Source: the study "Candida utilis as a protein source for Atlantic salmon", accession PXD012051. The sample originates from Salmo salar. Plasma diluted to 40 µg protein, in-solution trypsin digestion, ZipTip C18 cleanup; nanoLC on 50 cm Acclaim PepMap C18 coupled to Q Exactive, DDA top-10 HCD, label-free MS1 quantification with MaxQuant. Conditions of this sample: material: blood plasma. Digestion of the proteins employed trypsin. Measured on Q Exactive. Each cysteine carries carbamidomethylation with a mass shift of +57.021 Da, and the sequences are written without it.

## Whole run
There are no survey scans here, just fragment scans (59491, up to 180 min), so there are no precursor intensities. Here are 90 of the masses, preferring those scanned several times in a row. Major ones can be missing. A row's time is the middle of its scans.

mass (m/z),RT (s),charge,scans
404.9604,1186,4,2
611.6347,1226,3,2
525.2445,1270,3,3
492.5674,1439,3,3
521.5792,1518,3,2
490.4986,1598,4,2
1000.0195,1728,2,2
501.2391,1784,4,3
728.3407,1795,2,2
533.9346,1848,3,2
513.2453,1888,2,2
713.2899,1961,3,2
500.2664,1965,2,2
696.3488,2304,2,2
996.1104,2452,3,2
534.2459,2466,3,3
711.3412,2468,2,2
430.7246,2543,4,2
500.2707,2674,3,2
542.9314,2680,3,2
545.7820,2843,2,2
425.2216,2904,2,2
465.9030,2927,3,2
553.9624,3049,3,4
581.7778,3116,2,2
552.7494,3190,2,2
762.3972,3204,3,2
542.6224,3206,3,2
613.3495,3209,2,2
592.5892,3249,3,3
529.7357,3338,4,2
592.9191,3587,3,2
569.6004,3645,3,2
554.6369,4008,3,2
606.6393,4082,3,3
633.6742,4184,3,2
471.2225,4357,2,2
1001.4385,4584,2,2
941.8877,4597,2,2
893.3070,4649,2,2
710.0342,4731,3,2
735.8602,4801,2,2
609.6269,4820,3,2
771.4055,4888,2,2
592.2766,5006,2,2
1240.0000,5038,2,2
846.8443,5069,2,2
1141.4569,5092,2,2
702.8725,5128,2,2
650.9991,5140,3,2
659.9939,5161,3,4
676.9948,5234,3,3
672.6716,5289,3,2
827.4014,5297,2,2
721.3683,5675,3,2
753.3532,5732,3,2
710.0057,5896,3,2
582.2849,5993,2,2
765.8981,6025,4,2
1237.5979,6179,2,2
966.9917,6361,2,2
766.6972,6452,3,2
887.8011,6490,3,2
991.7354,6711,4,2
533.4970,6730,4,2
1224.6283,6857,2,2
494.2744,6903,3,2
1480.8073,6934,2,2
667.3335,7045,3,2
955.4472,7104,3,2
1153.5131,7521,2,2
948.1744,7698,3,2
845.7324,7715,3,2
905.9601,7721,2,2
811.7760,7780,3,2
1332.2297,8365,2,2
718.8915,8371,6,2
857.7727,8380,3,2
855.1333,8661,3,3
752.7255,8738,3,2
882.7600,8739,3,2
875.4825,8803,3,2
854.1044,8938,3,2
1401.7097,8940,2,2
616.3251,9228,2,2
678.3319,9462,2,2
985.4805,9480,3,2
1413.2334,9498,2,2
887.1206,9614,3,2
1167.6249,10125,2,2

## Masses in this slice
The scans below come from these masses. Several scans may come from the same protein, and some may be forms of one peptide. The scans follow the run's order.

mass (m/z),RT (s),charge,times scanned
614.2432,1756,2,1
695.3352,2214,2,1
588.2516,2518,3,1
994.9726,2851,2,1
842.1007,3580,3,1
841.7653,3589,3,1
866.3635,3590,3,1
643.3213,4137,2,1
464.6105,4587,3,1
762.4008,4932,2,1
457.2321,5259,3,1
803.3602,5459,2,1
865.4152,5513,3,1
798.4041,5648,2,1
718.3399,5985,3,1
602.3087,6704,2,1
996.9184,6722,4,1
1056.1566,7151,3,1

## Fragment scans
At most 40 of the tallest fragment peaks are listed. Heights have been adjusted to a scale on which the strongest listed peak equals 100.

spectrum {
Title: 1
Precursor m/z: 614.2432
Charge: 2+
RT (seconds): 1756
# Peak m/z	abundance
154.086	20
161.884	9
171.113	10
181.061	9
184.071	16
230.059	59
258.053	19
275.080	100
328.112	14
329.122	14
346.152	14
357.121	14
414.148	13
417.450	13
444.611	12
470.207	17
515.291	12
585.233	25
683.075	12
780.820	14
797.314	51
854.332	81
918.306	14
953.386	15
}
Annotation: 470.207 [y3], 585.233 [y4], 797.314 [y6], 854.332 [y7], 275.080 [b2], 918.306 [b8], 258.053 [b2-NH3], 357.121 [b3-NH3], 414.148 [b4-NH3], 346.152 [a3], 328.112 [int(PDD)]
Proposed peptide: CNVGPDDCYK 0.99
Protein: trypsin (habp2, A0A1S3N3C0)

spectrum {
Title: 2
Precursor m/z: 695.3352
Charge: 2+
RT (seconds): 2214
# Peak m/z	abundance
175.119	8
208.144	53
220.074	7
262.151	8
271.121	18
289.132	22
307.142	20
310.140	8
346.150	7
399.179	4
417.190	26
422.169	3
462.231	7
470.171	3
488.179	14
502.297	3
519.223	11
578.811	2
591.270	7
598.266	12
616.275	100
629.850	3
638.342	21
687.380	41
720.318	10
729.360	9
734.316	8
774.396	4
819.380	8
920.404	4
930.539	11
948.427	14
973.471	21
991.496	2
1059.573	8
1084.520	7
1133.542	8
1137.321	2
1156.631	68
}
Annotation: 307.142 [y2], 422.169 [y3], 519.223 [y4], 616.275 [y5], 729.360 [y6], 973.471 [y8], 289.132 [b2], 417.190 [b3], 774.396 [b6], 598.266 [y5-H2O], 1084.520 [y9-NH3], 271.121 [b2-H2O], 399.179 [b3-H2O], 310.140 [int(PPD)], 470.171 [int(PPDC)]
Proposed peptide: CKQPFLPPDCK 0.99
Protein: trypsin (habp2, A0A1S3N3C0)

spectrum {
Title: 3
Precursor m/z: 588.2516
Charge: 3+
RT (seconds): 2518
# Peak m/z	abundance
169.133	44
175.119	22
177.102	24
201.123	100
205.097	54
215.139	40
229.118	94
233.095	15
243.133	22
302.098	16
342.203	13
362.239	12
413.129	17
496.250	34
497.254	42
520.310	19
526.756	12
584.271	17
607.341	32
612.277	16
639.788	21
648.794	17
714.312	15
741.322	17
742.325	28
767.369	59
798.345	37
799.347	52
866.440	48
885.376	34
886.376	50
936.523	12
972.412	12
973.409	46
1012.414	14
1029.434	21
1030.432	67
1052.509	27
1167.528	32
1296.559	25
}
Annotation: 175.119 [y1], 639.788 [y14 2+], 612.277 [b9]
Proposed peptide: GSPGGAGGAGHPGDEGGPGDR selected as M+1 0.40
Protein: Collagen alpha-3(VI) chain isoform X2 (LOC106581666, A0ABM3DNF4), if the peptide is right

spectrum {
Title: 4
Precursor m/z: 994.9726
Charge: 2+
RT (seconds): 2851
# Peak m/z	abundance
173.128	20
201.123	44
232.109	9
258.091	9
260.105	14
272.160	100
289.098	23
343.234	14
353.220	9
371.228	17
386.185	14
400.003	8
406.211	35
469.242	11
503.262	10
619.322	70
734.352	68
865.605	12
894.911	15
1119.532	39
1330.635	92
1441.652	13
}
Annotation: 406.211 [y3], 619.322 [y6], 734.352 [y7], 1119.532 [y10], 894.911 [y16 2+], 201.123 [b2], 272.160 [b3], 371.228 [b4], 1441.652 [y13-NH3], 353.220 [b4-H2O], 173.128 [a2], 343.234 [a4], 232.109 [int(VC-CO)], 258.091 [int(PC)], 260.105 [int(VC)], 289.098 [int(CQ)], 386.185 [int(PCK)]
Proposed peptide: SLAVCQPNPCKN(+0.98)GGVCVK 0.90
Protein: trypsin (habp2, A0A1S3N3C0)

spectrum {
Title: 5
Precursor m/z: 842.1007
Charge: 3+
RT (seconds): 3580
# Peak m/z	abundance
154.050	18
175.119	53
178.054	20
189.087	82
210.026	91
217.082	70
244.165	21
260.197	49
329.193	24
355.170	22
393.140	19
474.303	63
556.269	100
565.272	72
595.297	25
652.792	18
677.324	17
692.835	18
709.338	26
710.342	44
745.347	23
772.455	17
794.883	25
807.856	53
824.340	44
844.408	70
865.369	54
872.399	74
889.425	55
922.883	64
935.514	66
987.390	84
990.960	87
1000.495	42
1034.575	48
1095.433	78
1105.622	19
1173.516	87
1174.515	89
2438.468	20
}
Annotation: 260.197 [y2], 772.455 [y7], 935.514 [y8], 1034.575 [y9], 1105.622 [y10], 329.193 [b3], 595.297 [b5], 709.338 [b6], 355.170 [b6 2+], 872.399 [b7], 1000.495 [b8], 565.272 [b9 2+], 745.347 [b13 2+], 794.883 [b14 2+], 990.960 [b17 2+], 556.269 [b9-H2O 2+], 844.408 [a7], 393.140 [int(YND)], 710.342 [b6 iso1]
Proposed peptide: ATRHENYKETSTAVYNDIAVLK selected as M+1 0.99
Protein: trypsin (habp2, A0A1S3N3C0)

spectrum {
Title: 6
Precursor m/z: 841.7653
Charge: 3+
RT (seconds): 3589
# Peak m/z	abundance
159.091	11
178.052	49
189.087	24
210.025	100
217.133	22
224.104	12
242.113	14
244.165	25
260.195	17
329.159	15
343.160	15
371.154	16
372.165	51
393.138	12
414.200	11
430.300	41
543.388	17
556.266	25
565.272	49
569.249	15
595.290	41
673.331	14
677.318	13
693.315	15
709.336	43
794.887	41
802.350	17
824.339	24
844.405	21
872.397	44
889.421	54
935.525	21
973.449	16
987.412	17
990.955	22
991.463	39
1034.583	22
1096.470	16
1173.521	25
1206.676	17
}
Annotation: 260.195 [y2], 430.300 [y4], 543.388 [y5], 935.525 [y8], 1034.583 [y9], 1206.676 [y11], 595.290 [b5], 709.336 [b6], 872.397 [b7], 565.272 [b9 2+], 794.887 [b14 2+], 990.955 [b17 2+], 556.266 [b9-H2O 2+], 844.405 [a7], 343.160 [int(NDI)], 393.138 [int(YND)], 414.200 [int(NDIA)], 991.463 [b17 2+ iso1]
Proposed peptide: ATRHENYKETSTAVYNDIAVLK 0.90
Protein: trypsin (habp2, A0A1S3N3C0)

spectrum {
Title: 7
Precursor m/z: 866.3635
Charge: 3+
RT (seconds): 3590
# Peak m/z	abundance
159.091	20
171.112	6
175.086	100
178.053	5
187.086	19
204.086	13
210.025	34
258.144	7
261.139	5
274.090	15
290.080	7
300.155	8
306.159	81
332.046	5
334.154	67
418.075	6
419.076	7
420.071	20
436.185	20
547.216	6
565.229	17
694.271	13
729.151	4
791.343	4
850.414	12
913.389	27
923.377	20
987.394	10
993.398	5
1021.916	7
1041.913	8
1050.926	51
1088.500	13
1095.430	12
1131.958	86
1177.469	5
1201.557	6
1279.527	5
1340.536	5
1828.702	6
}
Annotation: 436.185 [y3], 565.229 [y4], 694.271 [y5], 923.377 [y7], 913.389 [y15 2+], 993.398 [y16 2+], 1021.916 [y17 2+], 1131.958 [y19 2+], 334.154 [b2], 258.144 [y2-H2O], 547.216 [y4-H2O], 1041.913 [y18-NH3 2+], 306.159 [a2], 290.080 [int(EC)], 159.091 [Imm-W]
Proposed peptide: FWYGGCGGNQNRFETQEECEK selected as M+1 0.90
Protein: Collagen alpha-3(VI) chain isoform X2 (LOC106581666, A0ABM3DNF4)

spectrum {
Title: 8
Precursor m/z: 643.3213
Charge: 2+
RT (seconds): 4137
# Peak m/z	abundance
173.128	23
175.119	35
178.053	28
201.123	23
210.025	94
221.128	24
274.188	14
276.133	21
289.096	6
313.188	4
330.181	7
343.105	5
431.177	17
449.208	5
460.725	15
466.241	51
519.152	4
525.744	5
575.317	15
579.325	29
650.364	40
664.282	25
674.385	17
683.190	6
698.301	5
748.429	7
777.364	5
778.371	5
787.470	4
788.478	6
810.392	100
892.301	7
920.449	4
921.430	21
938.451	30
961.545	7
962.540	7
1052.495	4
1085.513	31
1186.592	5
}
Annotation: 175.119 [y1], 466.241 [y4], 579.325 [y5], 650.364 [y6], 810.392 [y7], 938.451 [y8], 1085.513 [y9], 201.123 [b2], 921.430 [y8-NH3], 330.181 [b3-H2O], 173.128 [a2], 276.133 [int(FQ)], 289.096 [int(QC)]
Proposed peptide: VTFQCAIGYAR 0.99
Protein: LOW QUALITY PROTEIN: C4b-binding protein alpha chain (LOC106572544, A0A1S3MGG2)

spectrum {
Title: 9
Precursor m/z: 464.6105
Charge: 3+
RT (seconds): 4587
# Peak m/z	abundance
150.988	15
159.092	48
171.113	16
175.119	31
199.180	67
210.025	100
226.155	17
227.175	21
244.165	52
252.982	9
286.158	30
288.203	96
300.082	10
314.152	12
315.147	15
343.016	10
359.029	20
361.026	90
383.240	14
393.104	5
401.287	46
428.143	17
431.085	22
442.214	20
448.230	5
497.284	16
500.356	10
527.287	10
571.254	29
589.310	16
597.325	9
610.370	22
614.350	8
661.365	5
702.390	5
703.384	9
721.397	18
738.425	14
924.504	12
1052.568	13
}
Annotation: 383.240 [y3], 497.284 [y4], 610.370 [y5], 738.425 [y6], 924.504 [y7], 1052.568 [y9], 227.175 [b2], 721.397 [y6-NH3], 614.350 [b11-H2O 2+], 199.180 [a2], 315.147 [int(GAW)], 159.092 [Imm-W]
Proposed peptide: LLIGAWQLNHVK 0.99
Protein: Fibrinogen like 1B (fgl1b, A0ABM3EQU2)

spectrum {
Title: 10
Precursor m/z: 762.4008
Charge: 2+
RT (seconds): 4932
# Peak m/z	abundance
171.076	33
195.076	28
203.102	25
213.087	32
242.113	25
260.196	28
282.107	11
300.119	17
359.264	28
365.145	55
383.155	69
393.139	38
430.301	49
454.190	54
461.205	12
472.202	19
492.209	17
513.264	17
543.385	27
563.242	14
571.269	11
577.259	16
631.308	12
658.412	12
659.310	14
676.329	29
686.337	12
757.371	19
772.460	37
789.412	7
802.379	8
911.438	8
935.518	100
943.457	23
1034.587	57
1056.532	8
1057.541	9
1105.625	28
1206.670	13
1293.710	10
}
Against scan 6, the neutral mass is about 999.49 Da lighter. The peaks in common include scan 6's y2, y4, y5, y8, y9 and y11.
Annotation: 260.196 [y2], 359.264 [y3], 430.301 [y4], 543.385 [y5], 658.412 [y6], 772.460 [y7], 935.518 [y8], 1034.587 [y9], 1105.625 [y10], 1206.670 [y11], 1293.710 [y12], 213.087 [b2-H2O], 300.119 [b3-H2O], 472.202 [b5-H2O], 571.269 [b6-H2O], 203.102 [a2], 393.139 [int(YND)], 492.209 [int(VYND)]
Proposed peptide: ETSTAVYNDIAVLK 0.99
Protein: trypsin (habp2, A0A1S3N3C0)

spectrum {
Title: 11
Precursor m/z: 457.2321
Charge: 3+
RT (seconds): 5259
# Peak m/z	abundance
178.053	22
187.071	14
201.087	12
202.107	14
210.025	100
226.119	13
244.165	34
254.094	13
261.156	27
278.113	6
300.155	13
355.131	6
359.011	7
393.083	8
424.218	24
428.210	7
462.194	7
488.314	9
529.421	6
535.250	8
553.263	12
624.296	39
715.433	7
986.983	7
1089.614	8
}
Annotation: 261.156 [y2], 424.218 [y3], 553.263 [y4], 624.296 [y5], 187.071 [b2], 300.155 [b3], 428.210 [b4], 535.250 [y4-H2O]
Proposed peptide: DALQFAVAEYNK selected as M+1 0.99
Protein: Cystatin (CYT, B5X6A6)

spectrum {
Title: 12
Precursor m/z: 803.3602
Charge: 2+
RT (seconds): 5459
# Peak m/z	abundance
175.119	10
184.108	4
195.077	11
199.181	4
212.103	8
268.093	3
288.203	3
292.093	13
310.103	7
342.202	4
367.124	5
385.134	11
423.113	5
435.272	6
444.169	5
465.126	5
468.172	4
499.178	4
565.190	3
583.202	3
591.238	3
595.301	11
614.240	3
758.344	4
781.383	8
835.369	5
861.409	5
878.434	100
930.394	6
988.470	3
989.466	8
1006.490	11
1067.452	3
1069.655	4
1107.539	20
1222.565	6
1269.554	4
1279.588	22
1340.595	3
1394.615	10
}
Annotation: 175.119 [y1], 288.203 [y2], 435.272 [y3], 595.301 [y4], 781.383 [y5], 878.434 [y6], 1006.490 [y7], 1107.539 [y8], 1222.565 [y9], 1279.588 [y10], 1394.615 [y11], 212.103 [b2], 499.178 [b5], 861.409 [y6-NH3], 989.466 [y7-NH3], 195.077 [b2-NH3], 310.103 [b3-NH3], 367.124 [b4-NH3], 583.202 [b6-NH3], 184.108 [a2], 385.134 [int(PDGD)], 444.169 [int(PWC)], 591.238 [int(PWCF)], 614.240 [int(PDGDTQ)]
Proposed peptide: NPDGDTQPWCFIR 0.99
Protein: trypsin (habp2, A0A1S3N3C0)

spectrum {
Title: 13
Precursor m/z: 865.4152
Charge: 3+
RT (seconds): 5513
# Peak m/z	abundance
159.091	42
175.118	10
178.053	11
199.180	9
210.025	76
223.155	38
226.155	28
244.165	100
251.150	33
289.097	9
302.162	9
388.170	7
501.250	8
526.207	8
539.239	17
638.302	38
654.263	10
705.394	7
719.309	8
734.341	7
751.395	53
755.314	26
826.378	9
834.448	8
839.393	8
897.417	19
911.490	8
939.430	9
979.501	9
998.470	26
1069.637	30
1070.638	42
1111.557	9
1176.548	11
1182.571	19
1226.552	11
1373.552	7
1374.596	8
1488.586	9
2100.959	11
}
Annotation: 244.165 [y2], 826.378 [y7], 897.417 [y8], 998.470 [y9], 1111.557 [y10], 1182.571 [y11], 251.150 [b2], 539.239 [b5], 638.302 [b6], 751.395 [b7], 979.501 [b9], 1226.552 [b11], 226.155 [y2-H2O], 223.155 [a2], 289.097 [int(CGA)], 526.207 [int(HCID)], 159.091 [Imm-W]
Proposed peptide: HICGAVLIDSCWALTAGHCIDPK 0.99
Protein: trypsin (habp2, A0A1S3N3C0)

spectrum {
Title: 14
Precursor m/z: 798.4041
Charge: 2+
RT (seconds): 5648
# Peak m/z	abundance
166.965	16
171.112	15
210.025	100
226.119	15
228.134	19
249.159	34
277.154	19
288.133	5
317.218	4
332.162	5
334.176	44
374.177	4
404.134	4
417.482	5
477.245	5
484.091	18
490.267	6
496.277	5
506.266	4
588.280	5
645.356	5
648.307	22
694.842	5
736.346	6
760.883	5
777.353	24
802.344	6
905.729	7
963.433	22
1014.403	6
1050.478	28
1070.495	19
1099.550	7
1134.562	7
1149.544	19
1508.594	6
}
Annotation: 317.218 [y3], 477.245 [y4], 777.353 [y7], 963.433 [y8], 1050.478 [y9], 1149.544 [y10], 277.154 [b2], 334.176 [b3], 588.280 [y5-NH3], 249.159 [a2]
Proposed peptide: IYGIVSWGDQCGLK 0.90
Protein: trypsin (habp2, A0A1S3N3C0)

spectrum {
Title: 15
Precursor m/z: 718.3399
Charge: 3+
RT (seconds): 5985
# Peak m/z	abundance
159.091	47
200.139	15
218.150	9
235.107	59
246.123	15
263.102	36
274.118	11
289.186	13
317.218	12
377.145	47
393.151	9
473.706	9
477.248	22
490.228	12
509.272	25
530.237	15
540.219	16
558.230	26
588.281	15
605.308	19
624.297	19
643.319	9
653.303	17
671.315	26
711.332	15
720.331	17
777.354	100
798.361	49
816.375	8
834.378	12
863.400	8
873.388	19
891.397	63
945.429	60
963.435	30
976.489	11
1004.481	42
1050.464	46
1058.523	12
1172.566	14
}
Relative to scan 14, the neutral mass is about 557.20 Da heavier. Shared peaks include scan 14's y3, y4, y7, y8 and y9. Shifted by that mass: scan 14's b2 to 834.378 (b7 here), b3 to 891.397 (b8 here).
Annotation: 317.218 [y3], 477.248 [y4], 605.308 [y5], 720.331 [y6], 777.354 [y7], 963.435 [y8], 1050.464 [y9], 558.230 [b5], 671.315 [b6], 834.378 [b7], 891.397 [b8], 1004.481 [b9], 588.281 [y5-NH3], 945.429 [y8-H2O], 473.706 [y8-NH3 2+], 393.151 [b4-H2O], 540.219 [b5-H2O], 653.303 [b6-H2O], 873.388 [b8-H2O], 1172.566 [b11-H2O], 530.237 [a5], 643.319 [a6], 863.400 [a8], 976.489 [a9], 246.123 [int(SW-CO)], 274.118 [int(SW)], 159.091 [Imm-W]
Proposed peptide: EGSHFIYGIVSWGDQCGLK 0.99
Protein: trypsin (habp2, A0A1S3N3C0)
Probably mixed in: DFNLFSSDGYAAK [z=2] - 218.150 [y2], 263.102 [b2], 289.186 [y3], 377.145 [b3], 490.228 [b4], 509.272 [y5], 624.297 [y6], 711.332 [y7], 798.361 [y8]

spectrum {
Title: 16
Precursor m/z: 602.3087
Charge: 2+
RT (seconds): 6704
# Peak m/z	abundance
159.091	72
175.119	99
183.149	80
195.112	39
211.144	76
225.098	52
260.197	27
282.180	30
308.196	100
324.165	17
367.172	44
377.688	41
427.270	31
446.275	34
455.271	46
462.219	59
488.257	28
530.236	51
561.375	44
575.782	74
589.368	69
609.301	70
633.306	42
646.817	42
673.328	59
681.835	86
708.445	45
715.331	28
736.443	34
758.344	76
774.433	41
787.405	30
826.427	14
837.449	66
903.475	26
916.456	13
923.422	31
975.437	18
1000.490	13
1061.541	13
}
Annotation: 260.197 [y2], 446.275 [y3], 837.449 [y6], 1061.541 [y8], 367.172 [b3], 530.236 [b4], 758.344 [b6], 159.091 [Imm-W]
Proposed peptide: (+43.01)-VSHYLDWIK 0.80
Protein: trypsin (habp2, A0A1S3N3C0), if the peptide is right

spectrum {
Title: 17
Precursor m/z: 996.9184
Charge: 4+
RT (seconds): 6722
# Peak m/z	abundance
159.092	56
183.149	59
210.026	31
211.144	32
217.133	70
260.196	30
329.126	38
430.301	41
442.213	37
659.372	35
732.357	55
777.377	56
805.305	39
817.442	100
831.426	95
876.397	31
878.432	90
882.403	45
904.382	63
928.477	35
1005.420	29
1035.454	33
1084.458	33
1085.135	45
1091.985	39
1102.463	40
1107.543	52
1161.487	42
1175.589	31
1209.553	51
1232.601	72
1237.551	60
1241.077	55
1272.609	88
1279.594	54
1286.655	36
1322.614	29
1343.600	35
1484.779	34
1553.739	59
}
Annotation: 878.432 [y6], 1107.543 [y8], 1279.594 [y10], 1091.985 [y17 2+], 1237.551 [y20 2+], 1322.614 [y22 2+], 1035.454 [y26 3+], 1084.458 [y27 3+], 159.092 [Imm-W]
Proposed peptide: GSDPFNDFDDDDGLGPHNFCRNPDGDTQPWCFIR selected as M+1 0.55
Protein: trypsin (habp2, A0A1S3N3C0), if the peptide is right

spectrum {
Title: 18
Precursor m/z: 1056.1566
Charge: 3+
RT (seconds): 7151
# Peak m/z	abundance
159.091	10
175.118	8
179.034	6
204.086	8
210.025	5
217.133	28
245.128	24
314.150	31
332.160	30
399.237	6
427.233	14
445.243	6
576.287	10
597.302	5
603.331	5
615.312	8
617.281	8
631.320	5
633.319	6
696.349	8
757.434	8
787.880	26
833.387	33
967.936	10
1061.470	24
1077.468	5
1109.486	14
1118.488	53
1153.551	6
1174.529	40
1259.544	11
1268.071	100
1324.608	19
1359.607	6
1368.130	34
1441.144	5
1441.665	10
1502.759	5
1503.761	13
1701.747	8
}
Annotation: 175.118 [y1], 576.287 [y4], 833.387 [y6], 617.281 [y9 2+], 787.880 [y12 2+], 967.936 [y15 2+], 1174.529 [y19 2+], 633.319 [b6], 615.312 [b6-H2O], 314.150 [int(SPF-H2O)], 332.160 [int(SPF)], 399.237 [int(LER)], 445.243 [int(PFSI)], 631.320 [int(PFSIW)], 159.091 [Imm-W]
Proposed peptide: TSPFSIWINGENMDVLEREDQEQSWR 0.90
Protein: Clusterin (CLUS, C0H9Y2)

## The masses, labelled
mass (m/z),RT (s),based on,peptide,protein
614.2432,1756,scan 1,CNVGPDDCYK,habp2
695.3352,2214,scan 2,CKQPFLPPDCK,habp2
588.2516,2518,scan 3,GSPGGAGGAGHPGDEGGPGDR selected as M+1 (only a guess),"Collagen alpha-3(VI) chain isoform X2 (A0ABM3DNF4), if the peptide is right"
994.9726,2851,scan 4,SLAVCQPNPCKN(+0.98)GGVCVK,habp2
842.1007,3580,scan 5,ATRHENYKETSTAVYNDIAVLK selected as M+1,habp2
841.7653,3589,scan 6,ATRHENYKETSTAVYNDIAVLK,habp2
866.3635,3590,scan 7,FWYGGCGGNQNRFETQEECEK selected as M+1,Collagen alpha-3(VI) chain isoform X2 (A0ABM3DNF4)
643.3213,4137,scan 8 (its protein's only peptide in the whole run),VTFQCAIGYAR,LOW QUALITY PROTEIN: C4b-binding protein alpha chain (A0A1S3MGG2) (rests on one peptide)
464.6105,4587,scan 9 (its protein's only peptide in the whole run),LLIGAWQLNHVK,fgl1b (rests on one peptide)
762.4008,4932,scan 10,ETSTAVYNDIAVLK,habp2
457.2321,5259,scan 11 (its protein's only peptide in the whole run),DALQFAVAEYNK selected as M+1,CYT (rests on one peptide)
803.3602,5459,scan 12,NPDGDTQPWCFIR,habp2
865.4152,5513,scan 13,HICGAVLIDSCWALTAGHCIDPK,habp2
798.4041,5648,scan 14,IYGIVSWGDQCGLK,habp2
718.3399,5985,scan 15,EGSHFIYGIVSWGDQCGLK,habp2
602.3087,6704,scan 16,(+43.01)-VSHYLDWIK (uncertain),"habp2, if the peptide is right"
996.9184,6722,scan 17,GSDPFNDFDDDDGLGPHNFCRNPDGDTQPWCFIR selected as M+1 (uncertain),"habp2, if the peptide is right"
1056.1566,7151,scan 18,TSPFSIWINGENMDVLEREDQEQSWR,CLUS

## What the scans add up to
- Scans 1, 2, 4, 5, 6, 10, 12, 13, 14 and 15: 9 peptides of trypsin (habp2, A0A1S3N3C0). These scans cover residues 145-173, 191-200, 254-266, 410-432, 459-480 and 582-600 of its 623 residues. Scans 16 and 17 may belong here too.